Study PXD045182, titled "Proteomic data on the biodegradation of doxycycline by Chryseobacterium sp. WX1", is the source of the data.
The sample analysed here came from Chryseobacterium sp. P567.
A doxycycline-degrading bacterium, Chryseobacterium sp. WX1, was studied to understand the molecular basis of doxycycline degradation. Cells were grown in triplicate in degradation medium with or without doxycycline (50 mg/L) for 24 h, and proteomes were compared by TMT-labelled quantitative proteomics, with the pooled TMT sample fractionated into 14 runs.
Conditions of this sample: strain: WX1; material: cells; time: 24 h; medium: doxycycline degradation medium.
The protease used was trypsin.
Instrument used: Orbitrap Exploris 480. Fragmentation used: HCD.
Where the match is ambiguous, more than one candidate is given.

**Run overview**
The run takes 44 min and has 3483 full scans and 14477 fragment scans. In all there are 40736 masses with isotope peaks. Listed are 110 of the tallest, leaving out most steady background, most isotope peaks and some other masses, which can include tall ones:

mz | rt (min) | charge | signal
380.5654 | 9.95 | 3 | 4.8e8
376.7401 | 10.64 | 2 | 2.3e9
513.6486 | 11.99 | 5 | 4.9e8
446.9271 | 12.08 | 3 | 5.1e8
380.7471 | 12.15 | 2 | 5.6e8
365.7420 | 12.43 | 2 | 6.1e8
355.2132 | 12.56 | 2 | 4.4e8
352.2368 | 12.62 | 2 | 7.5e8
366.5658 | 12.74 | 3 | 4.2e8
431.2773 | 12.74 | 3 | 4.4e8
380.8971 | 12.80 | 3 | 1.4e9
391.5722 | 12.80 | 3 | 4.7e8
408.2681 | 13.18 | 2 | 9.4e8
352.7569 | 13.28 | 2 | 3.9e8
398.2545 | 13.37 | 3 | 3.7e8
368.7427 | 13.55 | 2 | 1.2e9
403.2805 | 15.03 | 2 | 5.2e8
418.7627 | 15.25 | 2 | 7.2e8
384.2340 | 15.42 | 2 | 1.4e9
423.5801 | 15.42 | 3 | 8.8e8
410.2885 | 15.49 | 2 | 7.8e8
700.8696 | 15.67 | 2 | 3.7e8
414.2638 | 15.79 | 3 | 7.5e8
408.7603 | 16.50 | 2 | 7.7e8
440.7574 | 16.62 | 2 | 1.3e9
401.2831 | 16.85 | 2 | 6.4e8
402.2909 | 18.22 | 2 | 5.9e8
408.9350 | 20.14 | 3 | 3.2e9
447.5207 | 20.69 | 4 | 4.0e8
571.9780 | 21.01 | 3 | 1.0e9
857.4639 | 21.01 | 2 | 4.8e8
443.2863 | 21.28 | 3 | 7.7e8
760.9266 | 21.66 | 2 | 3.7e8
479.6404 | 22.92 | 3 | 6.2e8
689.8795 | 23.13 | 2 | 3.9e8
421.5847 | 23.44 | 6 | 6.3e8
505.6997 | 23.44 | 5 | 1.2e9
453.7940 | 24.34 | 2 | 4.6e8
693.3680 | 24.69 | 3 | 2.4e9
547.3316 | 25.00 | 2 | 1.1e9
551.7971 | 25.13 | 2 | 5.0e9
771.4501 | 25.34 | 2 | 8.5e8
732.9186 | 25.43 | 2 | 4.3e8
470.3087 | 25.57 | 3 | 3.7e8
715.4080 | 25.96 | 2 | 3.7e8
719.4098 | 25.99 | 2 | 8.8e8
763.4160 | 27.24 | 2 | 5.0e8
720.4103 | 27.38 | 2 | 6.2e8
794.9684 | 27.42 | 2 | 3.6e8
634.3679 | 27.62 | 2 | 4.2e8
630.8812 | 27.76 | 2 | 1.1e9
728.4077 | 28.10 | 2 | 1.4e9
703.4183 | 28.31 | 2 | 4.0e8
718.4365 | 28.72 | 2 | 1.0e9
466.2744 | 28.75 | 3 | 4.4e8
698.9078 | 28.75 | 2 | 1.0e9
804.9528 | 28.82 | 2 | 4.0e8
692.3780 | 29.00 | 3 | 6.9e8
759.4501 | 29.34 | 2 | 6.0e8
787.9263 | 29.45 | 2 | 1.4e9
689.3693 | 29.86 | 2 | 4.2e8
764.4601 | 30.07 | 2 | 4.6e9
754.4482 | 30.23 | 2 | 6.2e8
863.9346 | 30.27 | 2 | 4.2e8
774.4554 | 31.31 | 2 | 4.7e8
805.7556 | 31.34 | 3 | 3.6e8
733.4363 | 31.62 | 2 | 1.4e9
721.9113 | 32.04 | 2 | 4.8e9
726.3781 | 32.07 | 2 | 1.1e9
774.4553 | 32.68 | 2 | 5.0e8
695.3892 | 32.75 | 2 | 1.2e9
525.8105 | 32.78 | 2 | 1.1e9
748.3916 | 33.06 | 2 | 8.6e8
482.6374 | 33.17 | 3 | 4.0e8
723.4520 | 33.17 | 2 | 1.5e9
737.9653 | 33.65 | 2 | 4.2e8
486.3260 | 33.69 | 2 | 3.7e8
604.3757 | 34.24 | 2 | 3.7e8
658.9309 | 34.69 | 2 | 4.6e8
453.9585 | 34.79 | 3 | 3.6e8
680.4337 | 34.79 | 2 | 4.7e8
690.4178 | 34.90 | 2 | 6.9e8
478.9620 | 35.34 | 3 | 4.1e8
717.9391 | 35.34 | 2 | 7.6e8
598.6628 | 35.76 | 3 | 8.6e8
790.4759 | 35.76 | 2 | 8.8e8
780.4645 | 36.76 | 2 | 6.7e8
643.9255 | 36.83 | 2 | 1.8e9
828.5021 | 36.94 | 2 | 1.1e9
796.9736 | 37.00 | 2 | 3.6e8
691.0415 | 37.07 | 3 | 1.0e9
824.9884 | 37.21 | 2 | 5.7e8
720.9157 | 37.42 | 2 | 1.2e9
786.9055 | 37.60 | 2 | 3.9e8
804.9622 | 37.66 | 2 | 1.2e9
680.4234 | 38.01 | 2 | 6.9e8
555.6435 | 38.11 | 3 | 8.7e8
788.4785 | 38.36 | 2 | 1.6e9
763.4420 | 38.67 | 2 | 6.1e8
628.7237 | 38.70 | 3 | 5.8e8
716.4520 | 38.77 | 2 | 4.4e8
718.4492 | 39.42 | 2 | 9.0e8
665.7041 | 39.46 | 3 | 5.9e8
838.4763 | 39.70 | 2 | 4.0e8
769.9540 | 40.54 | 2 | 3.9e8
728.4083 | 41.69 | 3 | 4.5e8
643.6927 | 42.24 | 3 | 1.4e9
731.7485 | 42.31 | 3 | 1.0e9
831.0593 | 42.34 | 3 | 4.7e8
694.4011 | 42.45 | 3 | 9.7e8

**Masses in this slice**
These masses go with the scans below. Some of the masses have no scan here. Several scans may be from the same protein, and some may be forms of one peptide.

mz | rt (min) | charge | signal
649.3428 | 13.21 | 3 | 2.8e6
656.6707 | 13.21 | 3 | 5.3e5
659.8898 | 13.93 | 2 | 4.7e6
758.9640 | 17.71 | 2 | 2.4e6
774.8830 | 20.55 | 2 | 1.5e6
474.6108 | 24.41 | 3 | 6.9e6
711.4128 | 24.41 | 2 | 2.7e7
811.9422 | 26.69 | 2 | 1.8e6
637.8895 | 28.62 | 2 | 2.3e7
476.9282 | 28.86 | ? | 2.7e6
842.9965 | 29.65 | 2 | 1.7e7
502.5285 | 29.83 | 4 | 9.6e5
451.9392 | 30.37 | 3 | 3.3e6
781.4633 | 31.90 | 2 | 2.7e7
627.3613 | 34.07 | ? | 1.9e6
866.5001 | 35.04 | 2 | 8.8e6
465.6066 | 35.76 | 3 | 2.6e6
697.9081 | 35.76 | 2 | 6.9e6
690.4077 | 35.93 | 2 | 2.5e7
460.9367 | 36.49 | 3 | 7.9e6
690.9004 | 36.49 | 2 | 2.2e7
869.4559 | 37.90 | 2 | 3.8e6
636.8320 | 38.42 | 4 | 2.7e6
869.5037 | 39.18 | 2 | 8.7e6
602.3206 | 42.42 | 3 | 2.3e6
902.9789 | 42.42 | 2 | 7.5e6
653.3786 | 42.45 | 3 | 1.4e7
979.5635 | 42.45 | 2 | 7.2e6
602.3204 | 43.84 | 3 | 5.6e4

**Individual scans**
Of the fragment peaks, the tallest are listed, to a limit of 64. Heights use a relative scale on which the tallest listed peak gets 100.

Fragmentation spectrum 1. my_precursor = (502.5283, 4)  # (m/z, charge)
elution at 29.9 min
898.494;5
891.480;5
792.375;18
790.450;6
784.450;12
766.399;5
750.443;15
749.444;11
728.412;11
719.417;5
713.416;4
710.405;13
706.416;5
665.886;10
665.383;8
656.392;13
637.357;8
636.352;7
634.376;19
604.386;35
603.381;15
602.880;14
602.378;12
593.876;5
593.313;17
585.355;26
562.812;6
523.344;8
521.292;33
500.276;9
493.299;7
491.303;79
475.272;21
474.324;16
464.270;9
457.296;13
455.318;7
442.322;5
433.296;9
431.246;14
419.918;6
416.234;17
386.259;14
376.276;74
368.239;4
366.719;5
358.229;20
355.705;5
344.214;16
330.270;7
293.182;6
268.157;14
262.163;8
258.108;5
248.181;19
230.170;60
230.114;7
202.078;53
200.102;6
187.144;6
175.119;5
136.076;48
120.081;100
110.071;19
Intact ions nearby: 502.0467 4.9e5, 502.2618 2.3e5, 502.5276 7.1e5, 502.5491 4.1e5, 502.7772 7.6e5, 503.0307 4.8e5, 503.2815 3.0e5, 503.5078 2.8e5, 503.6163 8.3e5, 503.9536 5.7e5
Fragment matches: 120.081 (imm. F) | 230.170 (intact tag) | 344.214 (b1) | 376.276 (y1) | 457.296 (b2) | 491.303 (y2) | 585.355 (b3) | 604.386 (y3) | 656.392 (b4) | 784.450 (b5) | 898.494 (b6)
ID: [+229.1629]-NLQAQNTQEFIDK[+229.1629]
Reliability: 99%
Runners-up: none close

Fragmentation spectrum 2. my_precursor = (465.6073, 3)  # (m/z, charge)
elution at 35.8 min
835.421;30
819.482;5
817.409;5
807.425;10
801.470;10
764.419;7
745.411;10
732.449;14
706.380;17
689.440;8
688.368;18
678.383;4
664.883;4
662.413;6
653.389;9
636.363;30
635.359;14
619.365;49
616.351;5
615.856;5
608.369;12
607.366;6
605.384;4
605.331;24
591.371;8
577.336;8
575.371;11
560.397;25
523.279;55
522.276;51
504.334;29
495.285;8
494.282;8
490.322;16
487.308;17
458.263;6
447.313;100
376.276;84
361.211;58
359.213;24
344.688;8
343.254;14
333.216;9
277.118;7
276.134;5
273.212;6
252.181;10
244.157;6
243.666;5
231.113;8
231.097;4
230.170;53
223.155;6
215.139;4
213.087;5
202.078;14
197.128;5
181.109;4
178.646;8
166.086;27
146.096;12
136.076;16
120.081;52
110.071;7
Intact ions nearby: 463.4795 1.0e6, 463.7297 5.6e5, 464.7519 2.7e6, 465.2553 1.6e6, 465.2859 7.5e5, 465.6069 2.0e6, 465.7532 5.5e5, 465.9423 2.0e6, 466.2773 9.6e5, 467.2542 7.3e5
Fragment matches: 120.081 (imm. F) | 230.170 (intact tag) | 333.216 (a1) | 361.211 (b1) | 376.276 (y1) | 447.313 (y2) | 458.263 (b2) | 560.397 (y3) | 577.336 (a3) | 605.331 (b3) | 678.383 (a4) | 688.368 (b4-H2O) | 689.440 (y4) | 706.380 (b4) | 807.425 (a5) | 817.409 (b5-H2O) | 835.421 (b5)
ID: [+229.1629]-MPFTEIAK[+229.1629]
Reliability: 99%
Runners-up: none close

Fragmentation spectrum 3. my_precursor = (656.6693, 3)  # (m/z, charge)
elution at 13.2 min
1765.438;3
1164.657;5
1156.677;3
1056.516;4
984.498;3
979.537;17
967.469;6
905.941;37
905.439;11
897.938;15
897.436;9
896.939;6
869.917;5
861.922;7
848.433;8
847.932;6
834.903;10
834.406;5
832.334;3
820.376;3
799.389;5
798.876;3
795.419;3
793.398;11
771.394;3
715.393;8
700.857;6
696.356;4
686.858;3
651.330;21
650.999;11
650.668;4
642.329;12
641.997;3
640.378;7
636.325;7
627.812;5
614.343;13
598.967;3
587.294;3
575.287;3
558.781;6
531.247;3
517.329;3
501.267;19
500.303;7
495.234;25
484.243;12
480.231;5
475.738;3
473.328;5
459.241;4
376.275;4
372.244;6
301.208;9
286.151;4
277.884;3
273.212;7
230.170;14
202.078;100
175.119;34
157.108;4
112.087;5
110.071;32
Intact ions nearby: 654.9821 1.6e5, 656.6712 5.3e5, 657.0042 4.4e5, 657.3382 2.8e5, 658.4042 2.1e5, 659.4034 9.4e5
Fragment matches: 110.071 (imm. H) | 112.087 (imm. R-NH3) | 157.108 (y1-H2O) | 175.119 (y1) | 230.170 (intact tag) | 273.212 (a1) | 301.208 (b1) | 372.244 (b2) | 480.231 (y4-NH3) | 495.234 (b8^2+) | 500.303 (b4) | 558.781 (y10^2+) | 587.294 (b10^2+) | 614.343 (b5) | 627.812 (b11-H2O^2+) | 650.668 (precursor-H2O^3+) | 650.999 (precursor-NH3^3+) | 651.330 (precursor-NH3^3+ 13C) | 696.356 (y6) | 700.857 (b12^2+) | 715.393 (b6) | 793.398 (b14^2+) | 795.419 (y7) | 798.876 (y15^2+) | 834.406 (y16^2+) | 834.903 (y16^2+ 13C) | 861.922 (b15^2+) | 897.436 (b16^2+) | 897.938 (b16^2+ 13C) | 979.537 (y9) | 984.498 (precursor^2+)
ID: [+229.1629]-AAGANTHDALVQANHAR with a sodium ion in place of a proton (+21.982 Da) (unlocalised)
Reliability: 90%
Runners-up: none close

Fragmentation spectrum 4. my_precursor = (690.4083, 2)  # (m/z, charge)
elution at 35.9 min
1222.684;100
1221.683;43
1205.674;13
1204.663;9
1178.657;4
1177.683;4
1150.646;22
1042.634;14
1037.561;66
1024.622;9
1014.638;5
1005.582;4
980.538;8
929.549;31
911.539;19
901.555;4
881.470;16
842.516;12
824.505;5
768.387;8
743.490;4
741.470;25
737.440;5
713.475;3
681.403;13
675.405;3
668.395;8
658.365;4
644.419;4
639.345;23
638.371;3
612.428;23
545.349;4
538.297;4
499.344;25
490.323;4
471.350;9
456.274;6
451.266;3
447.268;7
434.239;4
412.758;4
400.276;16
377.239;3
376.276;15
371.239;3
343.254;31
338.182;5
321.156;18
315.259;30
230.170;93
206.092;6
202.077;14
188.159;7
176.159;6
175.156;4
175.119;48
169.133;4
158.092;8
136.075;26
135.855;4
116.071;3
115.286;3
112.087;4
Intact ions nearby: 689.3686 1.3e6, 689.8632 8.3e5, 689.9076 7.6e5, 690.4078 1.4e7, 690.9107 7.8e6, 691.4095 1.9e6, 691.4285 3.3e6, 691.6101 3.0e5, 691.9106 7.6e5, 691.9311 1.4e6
Fragment matches: 112.087 (imm. R-NH3) | 136.075 (imm. Y) | 158.092 (y1-NH3) | 175.119 (y1) | 230.170 (intact tag) | 315.259 (a1) | 321.156 (y2-NH3) | 338.182 (y2) | 343.254 (b1) | 400.276 (b2) | 434.239 (y3-NH3) | 451.266 (y3) | 471.350 (a3) | 499.344 (b3) | 538.297 (y4) | 612.428 (b4) | 639.345 (y5) | 681.403 (precursor-H2O^2+) | 713.475 (a5) | 741.470 (b5) | 768.387 (y6) | 824.505 (b6-H2O) | 842.516 (b6) | 881.470 (y7) | 901.555 (a7) | 911.539 (b7-H2O) | 929.549 (b7) | 980.538 (y8) | 1014.638 (a8) | 1024.622 (b8-H2O) | 1037.561 (y9) | 1042.634 (b8)
ID: [+229.1629]-IGVLETSLYR
Reliability: 99%
Runners-up: none close

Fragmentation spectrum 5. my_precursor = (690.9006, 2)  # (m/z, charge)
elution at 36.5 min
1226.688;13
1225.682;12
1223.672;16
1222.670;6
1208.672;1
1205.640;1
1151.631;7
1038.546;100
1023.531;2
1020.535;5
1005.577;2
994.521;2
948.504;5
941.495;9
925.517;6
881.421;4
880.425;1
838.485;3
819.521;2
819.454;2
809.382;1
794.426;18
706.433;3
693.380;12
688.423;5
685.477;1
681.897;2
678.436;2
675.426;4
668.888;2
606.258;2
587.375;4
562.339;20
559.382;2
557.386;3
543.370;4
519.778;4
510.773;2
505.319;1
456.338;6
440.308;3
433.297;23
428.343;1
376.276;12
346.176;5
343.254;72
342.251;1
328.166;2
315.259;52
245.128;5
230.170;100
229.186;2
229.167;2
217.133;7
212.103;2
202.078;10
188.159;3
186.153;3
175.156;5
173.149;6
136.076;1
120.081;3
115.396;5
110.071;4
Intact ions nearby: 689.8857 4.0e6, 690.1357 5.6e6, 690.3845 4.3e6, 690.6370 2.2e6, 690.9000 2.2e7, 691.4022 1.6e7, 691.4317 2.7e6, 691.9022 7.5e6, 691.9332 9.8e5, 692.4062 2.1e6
Fragment matches: 120.081 (imm. F) | 217.133 (int(PF-CO)) | 230.170 (intact tag) | 245.128 (int(PF)) | 315.259 (a1) | 328.166 (int(PFT-H2O)) | 343.254 (b1) | 346.176 (int(PFT)) | 376.276 (y1) | 433.297 (y2) | 440.308 (b2) | 510.773 (y7-H2O^2+) | 519.778 (y7^2+) | 559.382 (a3) | 562.339 (y3) | 587.375 (b3) | 606.258 (int(PFTME)) | 681.897 (precursor-H2O^2+) | 688.423 (b4) | 693.380 (y4) | 794.426 (y5) | 941.495 (y6) | 948.504 (b6) | 1020.535 (y7-H2O) | 1038.546 (y7)
ID: [+229.1629]-LPFTMEGK[+229.1629]
Reliability: 99%
Runners-up: none close

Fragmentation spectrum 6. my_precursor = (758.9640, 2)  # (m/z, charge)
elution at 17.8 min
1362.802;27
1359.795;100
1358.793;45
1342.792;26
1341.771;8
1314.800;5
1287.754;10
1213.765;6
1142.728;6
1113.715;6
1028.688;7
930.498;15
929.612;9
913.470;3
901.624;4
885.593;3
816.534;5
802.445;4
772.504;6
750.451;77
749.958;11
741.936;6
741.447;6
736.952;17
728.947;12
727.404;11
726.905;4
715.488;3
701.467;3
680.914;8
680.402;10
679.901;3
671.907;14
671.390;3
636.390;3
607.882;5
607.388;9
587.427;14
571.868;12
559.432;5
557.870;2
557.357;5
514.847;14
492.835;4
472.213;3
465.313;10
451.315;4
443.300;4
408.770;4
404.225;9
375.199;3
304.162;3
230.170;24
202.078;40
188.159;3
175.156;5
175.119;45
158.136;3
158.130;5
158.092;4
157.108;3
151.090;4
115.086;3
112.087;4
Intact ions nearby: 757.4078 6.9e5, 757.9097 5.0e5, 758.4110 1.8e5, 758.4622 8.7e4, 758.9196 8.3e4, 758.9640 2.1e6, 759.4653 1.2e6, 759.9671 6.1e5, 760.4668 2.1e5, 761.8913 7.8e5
Fragment matches: 112.087 (imm. R-NH3) | 157.108 (y1-H2O) | 158.092 (y1-NH3) | 175.119 (y1) | 230.170 (intact tag) | 304.162 (y2) | 375.199 (y3) | 465.313 (b4^2+) | 472.213 (y4-NH3) | 514.847 (b5^2+) | 559.432 (a1) | 571.868 (b6^2+) | 587.427 (b1) | 607.388 (b7^2+) | 671.907 (b8^2+) | 715.488 (b2) | 749.958 (precursor-H2O^2+) | 750.451 (precursor-NH3^2+) | 802.445 (y7) | 816.534 (b3) | 901.624 (a4) | 913.470 (y8-NH3) | 929.612 (b4) | 930.498 (y8) | 1028.688 (b5) | 1142.728 (b6) | 1213.765 (b7)
ID: [+229.1629]-K[+229.1629]QTLVNAER
Reliability: 99%
Runners-up: none close

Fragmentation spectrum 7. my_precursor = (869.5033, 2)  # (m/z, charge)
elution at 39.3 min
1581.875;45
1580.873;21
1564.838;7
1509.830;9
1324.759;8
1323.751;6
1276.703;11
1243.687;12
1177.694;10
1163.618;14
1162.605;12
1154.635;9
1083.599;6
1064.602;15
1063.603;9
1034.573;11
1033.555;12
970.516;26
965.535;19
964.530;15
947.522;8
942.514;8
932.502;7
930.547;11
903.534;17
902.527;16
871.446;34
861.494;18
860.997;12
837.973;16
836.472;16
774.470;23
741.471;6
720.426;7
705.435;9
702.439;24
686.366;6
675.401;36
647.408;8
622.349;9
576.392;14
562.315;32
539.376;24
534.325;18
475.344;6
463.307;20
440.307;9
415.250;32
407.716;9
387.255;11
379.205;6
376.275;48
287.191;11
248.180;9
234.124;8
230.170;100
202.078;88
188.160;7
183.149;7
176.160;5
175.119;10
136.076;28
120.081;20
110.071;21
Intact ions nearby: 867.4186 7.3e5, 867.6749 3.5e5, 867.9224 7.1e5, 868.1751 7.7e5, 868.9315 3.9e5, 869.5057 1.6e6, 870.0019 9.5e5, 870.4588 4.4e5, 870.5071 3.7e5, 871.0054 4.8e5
Fragment matches: 120.081 (imm. F) | 230.170 (intact tag) | 287.191 (b1) | 376.275 (y1) | 387.255 (a2) | 415.250 (b2) | 463.307 (y2) | 534.325 (a3) | 562.315 (b3) | 576.392 (y3) | 647.408 (a4) | 675.401 (b4) | 705.435 (y4) | 774.470 (b5) | 836.472 (y5) | 902.527 (b6) | 903.534 (b6 13C) | 964.530 (y6) | 1063.603 (y7) | 1162.605 (b8) | 1163.618 (b8 13C) | 1323.751 (y9) | 1324.759 (y9 13C)
ID: [+229.1629]-GQFLVQMELSK[+229.1629]
Reliability: 99%
Runners-up: none close

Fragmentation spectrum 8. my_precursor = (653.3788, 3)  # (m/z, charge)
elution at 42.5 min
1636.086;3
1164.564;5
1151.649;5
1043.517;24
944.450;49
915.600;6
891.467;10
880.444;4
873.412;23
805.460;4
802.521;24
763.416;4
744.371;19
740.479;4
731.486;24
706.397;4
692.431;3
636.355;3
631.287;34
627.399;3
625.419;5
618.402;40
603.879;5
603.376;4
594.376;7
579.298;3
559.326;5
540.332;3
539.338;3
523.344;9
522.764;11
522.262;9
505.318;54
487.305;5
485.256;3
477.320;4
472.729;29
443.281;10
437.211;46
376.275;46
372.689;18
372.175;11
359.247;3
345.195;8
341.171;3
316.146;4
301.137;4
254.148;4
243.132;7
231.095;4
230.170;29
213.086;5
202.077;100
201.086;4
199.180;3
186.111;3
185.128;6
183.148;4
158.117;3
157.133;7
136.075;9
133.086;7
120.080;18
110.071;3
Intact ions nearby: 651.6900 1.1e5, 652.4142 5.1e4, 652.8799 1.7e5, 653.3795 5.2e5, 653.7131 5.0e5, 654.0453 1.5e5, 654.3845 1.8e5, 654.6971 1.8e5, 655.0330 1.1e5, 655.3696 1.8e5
Fragment matches: 157.133 (int(IA-CO)) | 185.128 (int(IA)) | 201.086 (int(EA)) | 230.170 (intact tag) | 243.132 (int(LE)) | 345.195 (b1) | 359.247 (y1-NH3) | 376.275 (y1) | 487.305 (y2-H2O) | 505.318 (y2) | 618.402 (y3) | 631.287 (b4) | 731.486 (y4) | 744.371 (b5) | 802.521 (y5) | 873.412 (b6) | 915.600 (y6) | 944.450 (b7) | 1043.517 (b8)
ID: [+229.1629]-N[+0.9840]GNDLEAVIAILEK[+229.1629]
Reliability: 98%
Runners-up: none close

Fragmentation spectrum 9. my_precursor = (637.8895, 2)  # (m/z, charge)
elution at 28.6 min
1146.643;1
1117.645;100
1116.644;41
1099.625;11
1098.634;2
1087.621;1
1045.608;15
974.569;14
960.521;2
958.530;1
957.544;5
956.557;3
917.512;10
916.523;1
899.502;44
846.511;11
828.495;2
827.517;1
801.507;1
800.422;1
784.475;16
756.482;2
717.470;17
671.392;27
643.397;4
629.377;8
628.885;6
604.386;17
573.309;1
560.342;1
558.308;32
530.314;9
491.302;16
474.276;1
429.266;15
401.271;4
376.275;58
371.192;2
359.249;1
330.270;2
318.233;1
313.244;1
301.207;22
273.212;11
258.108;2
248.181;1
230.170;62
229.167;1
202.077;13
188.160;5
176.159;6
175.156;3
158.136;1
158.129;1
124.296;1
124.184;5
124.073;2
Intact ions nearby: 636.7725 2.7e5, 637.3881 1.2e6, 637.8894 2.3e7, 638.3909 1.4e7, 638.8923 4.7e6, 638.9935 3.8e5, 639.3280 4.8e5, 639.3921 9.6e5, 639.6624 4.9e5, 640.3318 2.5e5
Fragment matches: 230.170 (intact tag) | 258.108 (int(QE)) | 273.212 (a1) | 301.207 (b1) | 359.249 (y1-NH3) | 371.192 (int(QEL)) | 376.275 (y1) | 401.271 (a2) | 429.266 (b2) | 474.276 (y2-NH3) | 491.302 (y2) | 530.314 (a3) | 558.308 (b3) | 604.386 (y3) | 628.885 (precursor-H2O^2+) | 629.377 (precursor-NH3^2+) | 643.397 (a4) | 671.392 (b4) | 717.470 (y4) | 756.482 (a5) | 784.475 (b5) | 828.495 (y5-H2O) | 846.511 (y5) | 899.502 (b6) | 956.557 (y6-H2O) | 957.544 (y6-NH3) | 974.569 (y6)
ID: [+229.1629]-AQELLDK[+229.1629]
Reliability: 99%
Runners-up: none close

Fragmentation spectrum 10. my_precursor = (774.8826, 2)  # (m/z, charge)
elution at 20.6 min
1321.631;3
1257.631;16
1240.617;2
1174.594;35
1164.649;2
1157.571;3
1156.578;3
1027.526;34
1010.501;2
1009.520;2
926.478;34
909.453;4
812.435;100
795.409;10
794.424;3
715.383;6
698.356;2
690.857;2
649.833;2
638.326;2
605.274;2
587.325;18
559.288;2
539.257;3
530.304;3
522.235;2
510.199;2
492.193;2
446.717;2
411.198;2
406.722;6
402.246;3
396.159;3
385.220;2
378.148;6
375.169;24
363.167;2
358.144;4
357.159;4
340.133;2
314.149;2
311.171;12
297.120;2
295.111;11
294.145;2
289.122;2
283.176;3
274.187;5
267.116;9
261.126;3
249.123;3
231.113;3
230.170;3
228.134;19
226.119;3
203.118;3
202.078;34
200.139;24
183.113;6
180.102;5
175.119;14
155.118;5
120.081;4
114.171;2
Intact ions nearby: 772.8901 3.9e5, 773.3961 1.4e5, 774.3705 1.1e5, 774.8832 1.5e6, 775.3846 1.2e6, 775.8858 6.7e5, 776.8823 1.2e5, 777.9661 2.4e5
Fragment matches: 120.081 (imm. F) | 175.119 (y1) | 200.139 (a2) | 226.119 (int(PQ)) | 228.134 (b2) | 231.113 (int(FT-H2O)) | 249.123 (int(FT)) | 261.126 (int(LM[+15.9949])) | 267.116 (int(M[+15.9949]F-CO)) | 274.187 (y2) | 295.111 (int(M[+15.9949]F)) | 311.171 (b3-CH4SO) | 357.159 (b3-H2O) | 358.144 (b3-NH3) | 363.167 (int(FTN)) | 375.169 (b3) | 378.148 (int(M[+15.9949]FT-H2O)) | 385.220 (y3-NH3) | 396.159 (int(M[+15.9949]FT)) | 402.246 (y3) | 406.722 (y7^2+) | 411.198 (int(PQGQ)) | 510.199 (int(M[+15.9949]FTN)) | 522.235 (b4) | 530.304 (y4) | 539.257 (int(PQGQQ)) | 559.288 (b5-CH4SO) | 587.325 (y5) | 605.274 (b5-H2O) | 638.326 (int(PQGQQV)) | 698.356 (y6-NH3) | 715.383 (y6) | 795.409 (y7-NH3) | 812.435 (y7) | 909.453 (y8-NH3) | 926.478 (y8) | 1009.520 (y9-H2O) | 1010.501 (y9-NH3) | 1027.526 (y9) | 1156.578 (y10-H2O) | 1157.571 (y10-NH3) | 1174.594 (y10) | 1257.631 (y11-CH4SO) | 1321.631 (y11)
ID: NLM[+15.9949]FTNPQGQQVR
Reliability: 99%
Runners-up: none close

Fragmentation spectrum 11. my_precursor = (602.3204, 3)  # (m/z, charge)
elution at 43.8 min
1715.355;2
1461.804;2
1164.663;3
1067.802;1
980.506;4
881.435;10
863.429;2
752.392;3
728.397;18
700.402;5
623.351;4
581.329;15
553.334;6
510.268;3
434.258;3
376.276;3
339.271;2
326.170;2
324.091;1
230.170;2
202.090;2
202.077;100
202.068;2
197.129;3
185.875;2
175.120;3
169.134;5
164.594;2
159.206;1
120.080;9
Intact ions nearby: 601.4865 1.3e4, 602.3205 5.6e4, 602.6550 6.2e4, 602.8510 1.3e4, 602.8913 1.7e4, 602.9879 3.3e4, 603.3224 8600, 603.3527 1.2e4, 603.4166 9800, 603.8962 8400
Fragment matches: 120.080 (imm. F) | 175.120 (y1) | 230.170 (intact tag) | 326.170 (int(PVE)) | 434.258 (b2) | 510.268 (y4) | 553.334 (a3) | 581.329 (b3) | 623.351 (y5) | 700.402 (a4) | 728.397 (b4) | 752.392 (y6) | 863.429 (y7-H2O) | 881.435 (y7) | 980.506 (y8)
ID: [+229.1629]-FGFFPVEELSTFR
Reliability: 99%
Runners-up: none close

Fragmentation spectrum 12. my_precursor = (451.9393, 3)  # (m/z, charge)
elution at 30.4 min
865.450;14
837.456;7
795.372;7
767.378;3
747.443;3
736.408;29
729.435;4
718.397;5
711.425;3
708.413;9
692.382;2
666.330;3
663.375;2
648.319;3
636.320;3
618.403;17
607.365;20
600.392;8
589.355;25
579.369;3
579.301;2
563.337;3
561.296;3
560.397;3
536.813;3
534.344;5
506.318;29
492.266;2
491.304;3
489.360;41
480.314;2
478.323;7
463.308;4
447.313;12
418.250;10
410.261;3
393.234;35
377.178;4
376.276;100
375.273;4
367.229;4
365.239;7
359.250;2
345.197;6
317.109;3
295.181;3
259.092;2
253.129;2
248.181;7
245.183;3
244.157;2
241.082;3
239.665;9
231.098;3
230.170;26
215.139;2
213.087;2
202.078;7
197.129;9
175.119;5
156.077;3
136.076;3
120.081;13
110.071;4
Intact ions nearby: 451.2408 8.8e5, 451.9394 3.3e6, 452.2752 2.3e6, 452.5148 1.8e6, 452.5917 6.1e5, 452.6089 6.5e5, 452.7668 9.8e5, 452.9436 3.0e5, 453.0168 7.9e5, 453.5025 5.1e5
Fragment matches: 136.076 (imm. Y) | 197.129 (int(IT-H2O)) | 213.087 (int(TE-H2O)) | 215.139 (int(IT)) | 230.170 (intact tag) | 231.098 (int(TE)) | 241.082 (int(EE-H2O)) | 245.183 (y2^2+) | 259.092 (int(EE)) | 359.250 (y1-NH3) | 365.239 (a1) | 376.276 (y1) | 393.234 (b1) | 478.323 (a2) | 489.360 (y2) | 506.318 (b2) | 579.369 (a3) | 589.355 (b3-H2O) | 600.392 (y3-H2O) | 607.365 (b3) | 618.403 (y3) | 708.413 (a4) | 718.397 (b4-H2O) | 729.435 (y4-H2O) | 736.408 (b4) | 747.443 (y4) | 837.456 (a5) | 865.450 (b5)
ID: [+229.1629]-YITEELK[+229.1629]
Reliability: 98%
Runners-up: none close

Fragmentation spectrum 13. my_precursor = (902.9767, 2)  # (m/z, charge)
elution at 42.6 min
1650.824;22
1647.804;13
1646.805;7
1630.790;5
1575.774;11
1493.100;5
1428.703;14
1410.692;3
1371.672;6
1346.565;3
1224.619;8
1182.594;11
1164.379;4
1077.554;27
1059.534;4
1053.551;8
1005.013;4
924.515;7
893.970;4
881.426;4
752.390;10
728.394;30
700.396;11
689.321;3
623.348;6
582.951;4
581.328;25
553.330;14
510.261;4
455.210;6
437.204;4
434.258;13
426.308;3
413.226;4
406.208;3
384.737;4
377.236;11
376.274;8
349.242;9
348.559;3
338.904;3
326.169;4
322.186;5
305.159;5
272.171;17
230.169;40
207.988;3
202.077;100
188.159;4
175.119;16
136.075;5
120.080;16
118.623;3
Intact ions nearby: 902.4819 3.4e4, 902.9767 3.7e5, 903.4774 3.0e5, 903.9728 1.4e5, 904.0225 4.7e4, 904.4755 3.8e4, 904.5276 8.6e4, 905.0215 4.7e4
The same neutral mass as scan 11, at another charge. The peaks in common include scan 11's b2, b3, b4, y1, y4, y5, y6 and y7.
Fragment matches: 120.080 (imm. F) | 175.119 (y1) | 230.169 (intact tag) | 305.159 (y2-NH3) | 322.186 (y2) | 326.169 (int(PVE)) | 349.242 (a1) | 377.236 (b1) | 406.208 (y3-NH3) | 434.258 (b2) | 455.210 (int(PVEE)) | 510.261 (y4) | 553.330 (a3) | 581.328 (b3) | 623.348 (y5) | 700.396 (a4) | 728.394 (b4) | 752.390 (y6) | 881.426 (y7) | 893.970 (precursor-H2O^2+) | 924.515 (b6) | 1053.551 (b7) | 1059.534 (y9-H2O) | 1077.554 (y9) | 1182.594 (b8) | 1224.619 (y10) | 1371.672 (y11) | 1410.692 (y12-H2O) | 1428.703 (y12)
ID: [+229.1629]-FGFFPVEELSTFR
Reliability: 99%
Runners-up: none close

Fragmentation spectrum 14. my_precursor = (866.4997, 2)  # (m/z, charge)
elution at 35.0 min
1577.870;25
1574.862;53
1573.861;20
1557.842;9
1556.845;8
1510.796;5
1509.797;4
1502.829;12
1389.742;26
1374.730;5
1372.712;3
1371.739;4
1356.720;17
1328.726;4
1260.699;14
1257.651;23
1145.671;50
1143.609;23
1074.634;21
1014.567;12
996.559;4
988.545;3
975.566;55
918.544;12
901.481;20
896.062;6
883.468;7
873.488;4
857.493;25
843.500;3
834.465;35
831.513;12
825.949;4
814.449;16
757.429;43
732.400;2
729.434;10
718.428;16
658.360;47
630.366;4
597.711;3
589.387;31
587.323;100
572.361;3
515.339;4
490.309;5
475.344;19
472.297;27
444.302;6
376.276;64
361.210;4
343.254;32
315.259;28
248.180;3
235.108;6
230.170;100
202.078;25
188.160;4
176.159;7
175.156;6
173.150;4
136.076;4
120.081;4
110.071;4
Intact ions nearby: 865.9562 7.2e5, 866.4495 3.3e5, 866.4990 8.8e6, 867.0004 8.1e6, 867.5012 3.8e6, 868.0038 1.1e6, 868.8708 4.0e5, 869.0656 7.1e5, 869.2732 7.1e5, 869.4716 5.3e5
Fragment matches: 230.170 (intact tag) | 315.259 (a1) | 343.254 (b1) | 376.276 (y1) | 444.302 (a2) | 472.297 (b2) | 475.344 (y2) | 572.361 (y3-NH3) | 587.323 (b3) | 589.387 (y3) | 630.366 (a4) | 658.360 (b4) | 718.428 (y4) | 729.434 (a5) | 757.429 (b5) | 814.449 (b6) | 831.513 (y5) | 857.493 (precursor-H2O^2+) | 873.488 (a7) | 883.468 (b7-H2O) | 901.481 (b7) | 918.544 (y6) | 975.566 (y7) | 996.559 (b8-H2O) | 1014.567 (b8) | 1074.634 (y8) | 1143.609 (b9) | 1145.671 (y9) | 1257.651 (b10) | 1260.699 (y10) | 1328.726 (a11) | 1356.720 (b11) | 1371.739 (y11-H2O) | 1372.712 (y11-NH3) | 1389.742 (y11)
ID: [+229.1629]-IEDAVGSLENVK[+229.1629]
Reliability: 99%
Runners-up: none close

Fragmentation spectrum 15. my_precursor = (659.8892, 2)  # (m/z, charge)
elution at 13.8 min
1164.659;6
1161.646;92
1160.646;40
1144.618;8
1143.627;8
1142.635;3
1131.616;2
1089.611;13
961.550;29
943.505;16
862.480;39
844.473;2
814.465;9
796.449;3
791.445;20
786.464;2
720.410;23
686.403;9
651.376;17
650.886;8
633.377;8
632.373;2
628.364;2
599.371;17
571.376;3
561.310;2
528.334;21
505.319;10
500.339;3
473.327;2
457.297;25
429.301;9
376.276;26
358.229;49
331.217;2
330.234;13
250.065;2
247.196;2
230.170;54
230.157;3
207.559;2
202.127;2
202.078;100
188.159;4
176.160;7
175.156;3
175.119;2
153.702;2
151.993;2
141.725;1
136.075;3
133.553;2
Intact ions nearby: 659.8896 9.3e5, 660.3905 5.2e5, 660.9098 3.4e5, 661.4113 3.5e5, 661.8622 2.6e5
Fragment matches: 230.170 (intact tag) | 330.234 (a1) | 358.229 (b1) | 376.276 (y1) | 429.301 (a2) | 457.297 (b2) | 500.339 (a3) | 505.319 (y2) | 528.334 (b3) | 571.376 (a4) | 599.371 (b4) | 633.377 (y3) | 650.886 (precursor-H2O^2+) | 651.376 (precursor-NH3^2+) | 686.403 (b5) | 720.410 (y4) | 786.464 (a6) | 791.445 (y5) | 796.449 (b6-H2O) | 814.465 (b6) | 844.473 (y6-H2O) | 862.480 (y6) | 943.505 (b7) | 961.550 (y7)
ID: [+229.1629]-QVAASQEK[+229.1629]
Reliability: 99%
Runners-up: none close

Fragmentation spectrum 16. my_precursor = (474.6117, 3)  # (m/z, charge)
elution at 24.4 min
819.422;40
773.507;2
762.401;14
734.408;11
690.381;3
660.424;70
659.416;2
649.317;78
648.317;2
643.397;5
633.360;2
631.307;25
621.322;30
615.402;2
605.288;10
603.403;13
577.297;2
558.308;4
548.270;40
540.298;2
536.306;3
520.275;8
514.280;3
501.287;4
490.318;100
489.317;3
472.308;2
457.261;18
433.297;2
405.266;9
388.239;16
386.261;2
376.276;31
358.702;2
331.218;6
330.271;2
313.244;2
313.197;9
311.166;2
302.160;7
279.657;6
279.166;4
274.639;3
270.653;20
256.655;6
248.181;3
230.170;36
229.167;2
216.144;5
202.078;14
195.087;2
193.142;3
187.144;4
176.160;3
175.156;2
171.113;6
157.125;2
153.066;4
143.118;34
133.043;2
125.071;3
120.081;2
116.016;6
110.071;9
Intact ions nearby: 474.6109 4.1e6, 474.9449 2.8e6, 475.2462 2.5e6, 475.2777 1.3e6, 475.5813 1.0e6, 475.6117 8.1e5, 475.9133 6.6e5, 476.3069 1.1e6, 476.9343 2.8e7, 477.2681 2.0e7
Fragment matches: 133.043 (imm. C(cam)) | 143.118 (int(IG-CO)) | 171.113 (int(IG)) | 230.170 (intact tag) | 331.218 (b1) | 376.276 (y1) | 388.239 (b2) | 472.308 (y2-H2O) | 490.318 (y2) | 520.275 (a3) | 548.270 (b3) | 603.403 (y3) | 621.322 (a4) | 631.307 (b4-H2O) | 643.397 (y4-NH3) | 649.317 (b4) | 660.424 (y4) | 734.408 (a5) | 762.401 (b5) | 773.507 (y5) | 819.422 (b6)
ID: [+229.1629]-TGC[+57.0215]TIGINK[+229.1629]
Reliability: 99%
Runners-up: none close

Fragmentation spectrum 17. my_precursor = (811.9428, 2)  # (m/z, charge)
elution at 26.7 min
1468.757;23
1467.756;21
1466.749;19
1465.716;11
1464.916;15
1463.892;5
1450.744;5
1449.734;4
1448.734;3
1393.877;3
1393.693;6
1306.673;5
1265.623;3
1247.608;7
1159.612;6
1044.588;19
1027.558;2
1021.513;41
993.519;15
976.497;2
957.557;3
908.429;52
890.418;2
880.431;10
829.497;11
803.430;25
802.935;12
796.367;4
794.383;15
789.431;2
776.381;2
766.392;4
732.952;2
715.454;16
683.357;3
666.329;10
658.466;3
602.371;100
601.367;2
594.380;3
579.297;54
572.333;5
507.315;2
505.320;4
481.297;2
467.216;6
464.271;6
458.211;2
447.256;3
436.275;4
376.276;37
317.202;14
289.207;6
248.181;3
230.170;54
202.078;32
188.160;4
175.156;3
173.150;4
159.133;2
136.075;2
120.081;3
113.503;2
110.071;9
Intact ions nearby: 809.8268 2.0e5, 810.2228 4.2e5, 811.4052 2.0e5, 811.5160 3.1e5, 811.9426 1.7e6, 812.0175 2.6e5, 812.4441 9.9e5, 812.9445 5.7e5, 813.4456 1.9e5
Fragment matches: 120.081 (imm. F) | 230.170 (intact tag) | 289.207 (a1) | 317.202 (b1) | 376.276 (y1) | 436.275 (a2) | 464.271 (b2) | 505.320 (y2) | 579.297 (b3) | 602.371 (y3) | 666.329 (b4) | 715.454 (y4) | 766.392 (a5) | 776.381 (b5-H2O) | 794.383 (b5) | 802.935 (precursor-H2O^2+) | 803.430 (precursor-NH3^2+) | 829.497 (y5) | 880.431 (a6) | 890.418 (b6-H2O) | 908.429 (b6) | 957.557 (y6) | 993.519 (a7) | 1021.513 (b7) | 1027.558 (y7-NH3) | 1044.588 (y7) | 1159.612 (y8) | 1247.608 (b9) | 1306.673 (y9)
ID: [+229.1629]-SFN[+0.9840]SQNLPEK[+229.1629]
Reliability: 99%
Runners-up: none close

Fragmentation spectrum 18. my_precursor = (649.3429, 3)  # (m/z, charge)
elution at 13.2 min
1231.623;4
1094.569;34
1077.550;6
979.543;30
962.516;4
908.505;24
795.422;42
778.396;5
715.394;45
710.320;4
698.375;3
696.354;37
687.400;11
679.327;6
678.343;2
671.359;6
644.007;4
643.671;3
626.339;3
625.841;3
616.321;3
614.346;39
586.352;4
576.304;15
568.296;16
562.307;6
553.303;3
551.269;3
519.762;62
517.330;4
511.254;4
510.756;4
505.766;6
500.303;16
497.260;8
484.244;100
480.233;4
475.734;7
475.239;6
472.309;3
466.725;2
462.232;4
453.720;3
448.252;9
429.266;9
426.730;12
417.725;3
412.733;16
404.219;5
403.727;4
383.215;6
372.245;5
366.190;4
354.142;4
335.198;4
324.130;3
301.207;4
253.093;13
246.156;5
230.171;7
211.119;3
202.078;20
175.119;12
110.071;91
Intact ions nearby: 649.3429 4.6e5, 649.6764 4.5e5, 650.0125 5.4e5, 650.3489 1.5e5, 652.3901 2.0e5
Against scan 3, this peptide measures about 21.98 Da lighter. Shared peaks include that scan's b2, b4, b5, b6, y1, y6, y7 and y9. Moved by the same mass, divided by the ion's charge: scan 3's b8^2+ to 484.244, b10^2+ to 576.304.
Fragment matches: 110.071 (imm. H) | 175.119 (y1) | 230.171 (intact tag) | 246.156 (y2) | 253.093 (int(HD)) | 301.207 (b1) | 324.130 (int(HDA)) | 354.142 (int(THD)) | 366.190 (y3-NH3) | 372.245 (b2) | 383.215 (y3) | 417.725 (b7-H2O^2+) | 426.730 (b7^2+) | 429.266 (b3) | 472.309 (a4) | 475.239 (b8-H2O^2+) | 475.734 (b8-NH3^2+) | 480.233 (y4-NH3) | 484.244 (b8^2+) | 497.260 (y4) | 500.303 (b4) | 510.756 (b9-H2O^2+) | 511.254 (b9-NH3^2+) | 519.762 (b9^2+) | 551.269 (y5-NH3) | 568.296 (y5) | 576.304 (b10^2+) | 586.352 (a5) | 614.346 (b5) | 616.321 (y11^2+) | 625.841 (b11^2+) | 626.339 (b11^2+ 13C) | 643.671 (precursor-NH3^3+) | 644.007 (precursor-NH3^3+ 13C) | 679.327 (y6-NH3) | 687.400 (a6) | 696.354 (y6) | 715.394 (b6) | 778.396 (y7-NH3) | 795.422 (y7) | 908.505 (y8) | 962.516 (y9-NH3) | 979.543 (y9) | 1077.550 (y10-NH3) | 1094.569 (y10) | 1231.623 (y11)
ID: [+229.1629]-AAGANTHDALVQANHAR
Reliability: 99%
Runners-up: none close

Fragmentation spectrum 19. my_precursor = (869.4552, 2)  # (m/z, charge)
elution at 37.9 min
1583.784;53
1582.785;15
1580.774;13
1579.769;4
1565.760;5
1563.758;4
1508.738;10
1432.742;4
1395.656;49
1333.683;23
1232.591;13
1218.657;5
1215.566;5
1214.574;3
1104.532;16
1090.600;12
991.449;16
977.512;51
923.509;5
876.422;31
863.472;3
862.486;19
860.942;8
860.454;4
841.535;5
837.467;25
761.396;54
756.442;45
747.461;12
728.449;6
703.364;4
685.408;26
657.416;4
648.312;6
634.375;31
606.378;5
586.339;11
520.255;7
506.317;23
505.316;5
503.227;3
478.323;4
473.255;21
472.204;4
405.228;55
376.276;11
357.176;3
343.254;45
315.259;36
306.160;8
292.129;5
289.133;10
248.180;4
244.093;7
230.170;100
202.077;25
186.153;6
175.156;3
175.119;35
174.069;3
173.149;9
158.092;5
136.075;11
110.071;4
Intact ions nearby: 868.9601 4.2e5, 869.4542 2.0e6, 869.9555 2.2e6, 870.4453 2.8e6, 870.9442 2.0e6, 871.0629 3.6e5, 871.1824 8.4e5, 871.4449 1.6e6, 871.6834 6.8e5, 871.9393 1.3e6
Fragment matches: 136.075 (imm. Y) | 158.092 (y1-NH3) | 175.119 (y1) | 230.170 (intact tag) | 244.093 (int(QD)) | 289.133 (y2-NH3) | 292.129 (int(YQ)) | 306.160 (y2) | 315.259 (a1) | 343.254 (b1) | 357.176 (int(QID)) | 405.228 (y3) | 472.204 (int(QIDD)) | 478.323 (a2) | 503.227 (y4-NH3) | 506.317 (b2) | 520.255 (y4) | 606.378 (a3) | 634.375 (b3) | 648.312 (y5) | 747.461 (b4) | 761.396 (y6) | 860.454 (precursor-H2O^2+) | 860.942 (precursor-NH3^2+) | 862.486 (b5) | 876.422 (y7) | 977.512 (b6) | 991.449 (y8) | 1090.600 (b7) | 1104.532 (y9) | 1214.574 (y10-H2O) | 1215.566 (y10-NH3) | 1218.657 (b8) | 1232.591 (y10) | 1333.683 (b9) | 1395.656 (y11) | 1432.742 (b10)
ID: [+229.1629]-IYQIDDIQDVMR
Reliability: 99%
Runners-up: none close

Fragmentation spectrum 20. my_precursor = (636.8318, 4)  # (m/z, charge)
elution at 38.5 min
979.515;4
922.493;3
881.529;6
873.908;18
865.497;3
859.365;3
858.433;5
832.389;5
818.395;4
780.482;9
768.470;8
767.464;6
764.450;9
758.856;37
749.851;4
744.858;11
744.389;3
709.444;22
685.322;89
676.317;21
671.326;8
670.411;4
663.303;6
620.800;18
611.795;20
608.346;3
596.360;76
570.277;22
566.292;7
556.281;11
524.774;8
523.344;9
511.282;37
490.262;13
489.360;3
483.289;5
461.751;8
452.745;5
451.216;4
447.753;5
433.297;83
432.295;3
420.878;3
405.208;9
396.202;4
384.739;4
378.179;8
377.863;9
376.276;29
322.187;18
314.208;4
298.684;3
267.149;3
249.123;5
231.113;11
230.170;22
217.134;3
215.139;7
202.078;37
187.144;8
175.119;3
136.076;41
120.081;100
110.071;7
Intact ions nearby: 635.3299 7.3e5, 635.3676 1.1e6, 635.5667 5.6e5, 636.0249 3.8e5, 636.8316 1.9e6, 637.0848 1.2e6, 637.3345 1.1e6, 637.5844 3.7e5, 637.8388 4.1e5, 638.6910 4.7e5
Fragment matches: 110.071 (imm. H) | 120.081 (imm. F) | 136.076 (imm. Y) | 230.170 (intact tag) | 231.113 (int(FT-H2O)) | 249.123 (int(FT)) | 298.684 (y3^2+) | 376.276 (y1) | 396.202 (b7-H2O^2+) | 405.208 (b7^2+) | 433.297 (y2) | 452.745 (b8-H2O^2+) | 461.751 (b8^2+) | 483.289 (a3) | 490.262 (b9^2+) | 511.282 (b3) | 570.277 (b10^2+) | 596.360 (y3) | 611.795 (b11-H2O^2+) | 620.800 (b11^2+) | 676.317 (b12-H2O^2+) | 685.322 (b12^2+) | 709.444 (y4) | 749.851 (b13-H2O^2+) | 758.856 (b13^2+) | 780.482 (y5) | 832.389 (b14^2+) | 873.908 (b15-H2O^2+) | 881.529 (y6) | 922.493 (b8) | 979.515 (b9)
ID: [+229.1629]-SGHPGGSLGC[+57.0215]TEFFTALYGK[+229.1629]
Reliability: 99%
Runners-up: none close

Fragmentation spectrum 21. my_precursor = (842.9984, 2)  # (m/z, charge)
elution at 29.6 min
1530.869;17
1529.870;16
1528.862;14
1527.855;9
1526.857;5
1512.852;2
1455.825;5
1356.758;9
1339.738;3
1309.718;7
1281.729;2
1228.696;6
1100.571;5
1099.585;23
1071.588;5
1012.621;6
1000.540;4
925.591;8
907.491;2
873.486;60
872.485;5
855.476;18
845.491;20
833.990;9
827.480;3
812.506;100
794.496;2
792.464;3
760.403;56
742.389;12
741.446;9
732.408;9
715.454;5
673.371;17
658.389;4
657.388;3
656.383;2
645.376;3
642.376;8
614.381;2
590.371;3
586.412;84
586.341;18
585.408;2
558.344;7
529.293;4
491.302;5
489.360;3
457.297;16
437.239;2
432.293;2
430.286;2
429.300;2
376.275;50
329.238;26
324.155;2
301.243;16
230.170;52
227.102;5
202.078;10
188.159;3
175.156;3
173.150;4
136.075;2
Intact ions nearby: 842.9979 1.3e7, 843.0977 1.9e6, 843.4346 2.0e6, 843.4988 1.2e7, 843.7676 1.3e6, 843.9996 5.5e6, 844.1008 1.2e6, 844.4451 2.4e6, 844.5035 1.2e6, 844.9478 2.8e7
Fragment matches: 227.102 (int(PE)) | 230.170 (intact tag) | 301.243 (a1) | 324.155 (int(PEP)) | 329.238 (b1) | 376.275 (y1) | 429.300 (a2) | 437.239 (int(IPEP)) | 457.297 (b2) | 489.360 (y2) | 558.344 (a3) | 586.341 (b3) | 586.412 (y3) | 645.376 (a4) | 673.371 (b4) | 715.454 (y4) | 732.408 (a5) | 742.389 (b5-H2O) | 760.403 (b5) | 794.496 (y5-H2O) | 812.506 (y5) | 833.990 (precursor-H2O^2+) | 845.491 (a6) | 855.476 (b6-H2O) | 873.486 (b6) | 925.591 (y6) | 1012.621 (y7) | 1071.588 (a8) | 1099.585 (b8) | 1228.696 (y9) | 1281.729 (a10) | 1309.718 (b10) | 1339.738 (y10-NH3) | 1356.758 (y10)
ID: [+229.1629]-VQESSIPEPIK[+229.1629]
Reliability: 99%
Runners-up: none close

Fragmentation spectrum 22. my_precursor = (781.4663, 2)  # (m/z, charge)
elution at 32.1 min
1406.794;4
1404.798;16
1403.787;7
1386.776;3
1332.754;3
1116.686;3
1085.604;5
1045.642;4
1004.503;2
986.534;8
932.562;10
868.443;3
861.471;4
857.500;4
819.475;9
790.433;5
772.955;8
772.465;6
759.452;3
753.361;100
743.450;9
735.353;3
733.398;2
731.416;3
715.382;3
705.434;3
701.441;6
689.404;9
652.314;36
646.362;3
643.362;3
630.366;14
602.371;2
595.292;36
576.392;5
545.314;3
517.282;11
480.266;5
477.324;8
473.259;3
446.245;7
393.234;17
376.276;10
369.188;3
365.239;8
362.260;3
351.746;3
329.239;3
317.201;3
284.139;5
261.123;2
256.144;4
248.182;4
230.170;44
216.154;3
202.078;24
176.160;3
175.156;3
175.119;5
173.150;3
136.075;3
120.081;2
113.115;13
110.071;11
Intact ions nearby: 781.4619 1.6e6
Fragment matches: 230.170 (intact tag) | 317.201 (b1) | 376.276 (y1) | 446.245 (b2) | 477.324 (y2) | 517.282 (b3) | 576.392 (y3) | 602.371 (a4) | 630.366 (b4) | 705.434 (y4) | 743.450 (b5) | 772.465 (precursor-H2O^2+) | 772.955 (precursor-NH3^2+) | 819.475 (y5) | 857.500 (b6) | 932.562 (y6) | 986.534 (b7) | 1045.642 (y7) | 1085.604 (b8) | 1116.686 (y8)
ID: [+229.1629]-SEAILNEVTK[+229.1629]
Reliability: 99%
Runners-up: none close

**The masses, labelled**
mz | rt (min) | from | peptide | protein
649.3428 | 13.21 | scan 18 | [+229.1629]-AAGANTHDALVQANHAR | Efflux RND transporter permease subunit (A0A411DQD1)
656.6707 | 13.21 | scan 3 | [+229.1629]-AAGANTHDALVQANHAR and a sodium ion in place of a proton (+21.982 Da), position not fixed by the fragments | Efflux RND transporter permease subunit (A0A411DQD1)
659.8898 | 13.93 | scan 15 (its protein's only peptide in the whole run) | [+229.1629]-QVAASQEK[+229.1629] | Efflux transporter outer membrane subunit (A0A411DKA8) (rests on one peptide)
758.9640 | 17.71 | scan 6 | [+229.1629]-K[+229.1629]QTLVNAER | mutS
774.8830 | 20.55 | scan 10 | NLM[+15.9949]FTNPQGQQVR | Efflux RND transporter permease subunit (A0A411DQD1)
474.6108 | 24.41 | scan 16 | [+229.1629]-TGC[+57.0215]TIGINK[+229.1629] | Glycine betaine/L-proline ABC transporter ATP-binding protein (A0A411DQ66)
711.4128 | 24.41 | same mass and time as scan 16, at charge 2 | [+229.1629]-TGC[+57.0215]TIGINK[+229.1629] | Glycine betaine/L-proline ABC transporter ATP-binding protein (A0A411DQ66)
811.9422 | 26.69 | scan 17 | [+229.1629]-SFN[+0.9840]SQNLPEK[+229.1629] | Alkaline phosphatase family protein (A0A411DJM1)
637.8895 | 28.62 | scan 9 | [+229.1629]-AQELLDK[+229.1629] | Glycine betaine/L-proline ABC transporter ATP-binding protein (A0A411DQ66)
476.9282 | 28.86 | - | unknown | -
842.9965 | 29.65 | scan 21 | [+229.1629]-VQESSIPEPIK[+229.1629] | Alkaline phosphatase family protein (A0A411DJM1)
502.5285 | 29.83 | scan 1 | [+229.1629]-NLQAQNTQEFIDK[+229.1629] | non-specific protein-tyrosine kinase (A0A411DQV5)
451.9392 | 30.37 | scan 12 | [+229.1629]-YITEELK[+229.1629] | mutS
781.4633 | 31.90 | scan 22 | [+229.1629]-SEAILNEVTK[+229.1629] | non-specific protein-tyrosine kinase (A0A411DQV5)
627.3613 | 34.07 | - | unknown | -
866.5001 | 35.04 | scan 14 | [+229.1629]-IEDAVGSLENVK[+229.1629] | Efflux RND transporter permease subunit (A0A411DQD1)
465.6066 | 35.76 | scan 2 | [+229.1629]-MPFTEIAK[+229.1629] | AsnC family transcriptional regulator (A0A411DQ01)
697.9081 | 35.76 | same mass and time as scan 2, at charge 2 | [+229.1629]-MPFTEIAK[+229.1629] | AsnC family transcriptional regulator (A0A411DQ01)
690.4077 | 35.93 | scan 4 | [+229.1629]-IGVLETSLYR | mutS
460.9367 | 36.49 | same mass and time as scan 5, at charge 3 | [+229.1629]-LPFTMEGK[+229.1629] | Transketolase (A0A411DQ28)
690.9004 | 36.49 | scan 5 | [+229.1629]-LPFTMEGK[+229.1629] | Transketolase (A0A411DQ28)
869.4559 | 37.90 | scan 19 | [+229.1629]-IYQIDDIQDVMR | AsnC family transcriptional regulator (A0A411DQ01)
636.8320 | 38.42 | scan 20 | [+229.1629]-SGHPGGSLGC[+57.0215]TEFFTALYGK[+229.1629] | Transketolase (A0A411DQ28)
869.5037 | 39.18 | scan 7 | [+229.1629]-GQFLVQMELSK[+229.1629] | Efflux RND transporter permease subunit (A0A411DQD1)
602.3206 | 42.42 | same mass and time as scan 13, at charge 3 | [+229.1629]-FGFFPVEELSTFR | Transketolase (A0A411DQ28)
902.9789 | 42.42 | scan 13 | [+229.1629]-FGFFPVEELSTFR | Transketolase (A0A411DQ28)
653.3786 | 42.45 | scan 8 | [+229.1629]-N[+0.9840]GNDLEAVIAILEK[+229.1629] | Transketolase (A0A411DQ28)
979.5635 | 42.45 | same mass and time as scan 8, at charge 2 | [+229.1629]-N[+0.9840]GNDLEAVIAILEK[+229.1629] | Transketolase (A0A411DQ28)
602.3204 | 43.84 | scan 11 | [+229.1629]-FGFFPVEELSTFR | Transketolase (A0A411DQ28)

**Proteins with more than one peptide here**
- Scans 1 and 22: 2 peptides of non-specific protein-tyrosine kinase (EU348_16755, A0A411DQV5, Chryseobacterium indologenes). These scans cover residues 239-248 and 259-271 of its 781 residues.
- Scans 2 and 19: 2 peptides of AsnC family transcriptional regulator (EU348_15220, A0A411DQ01, Chryseobacterium indologenes). These scans cover residues 22-29 and 122-133 of its 156 residues.
- Scans 3, 7, 10, 14 and 18: 4 peptides of Efflux RND transporter permease subunit (EU348_15835, A0A411DQD1, Chryseobacterium indologenes). These scans cover residues 67-78, 567-577, 780-792 and 948-964 of its 1062 residues.
- Scans 4, 6 and 12: 3 peptides of DNA mismatch repair protein MutS (mutS, A0A411DS10, Chryseobacterium indologenes). These scans cover residues 487-502 and 515-524 of its 863 residues.
- Scans 5, 8, 11, 13 and 20: 4 peptides of Transketolase (EU348_15280, A0A411DQ28, Chryseobacterium indologenes). These scans cover residues 28-47, 53-60, 83-95 and 213-226 of its 283 residues.
- Scans 9 and 16: 2 peptides of Glycine betaine/L-proline ABC transporter ATP-binding protein (EU348_15575, A0A411DQ66, Chryseobacterium indologenes). These scans cover residues 28-34 and 45-53 of its 416 residues.
- Scans 17 and 21: 2 peptides of Alkaline phosphatase family protein (EU348_04510, A0A411DJM1, Chryseobacterium indologenes). These scans cover residues 205-214 and 444-454 of its 548 residues.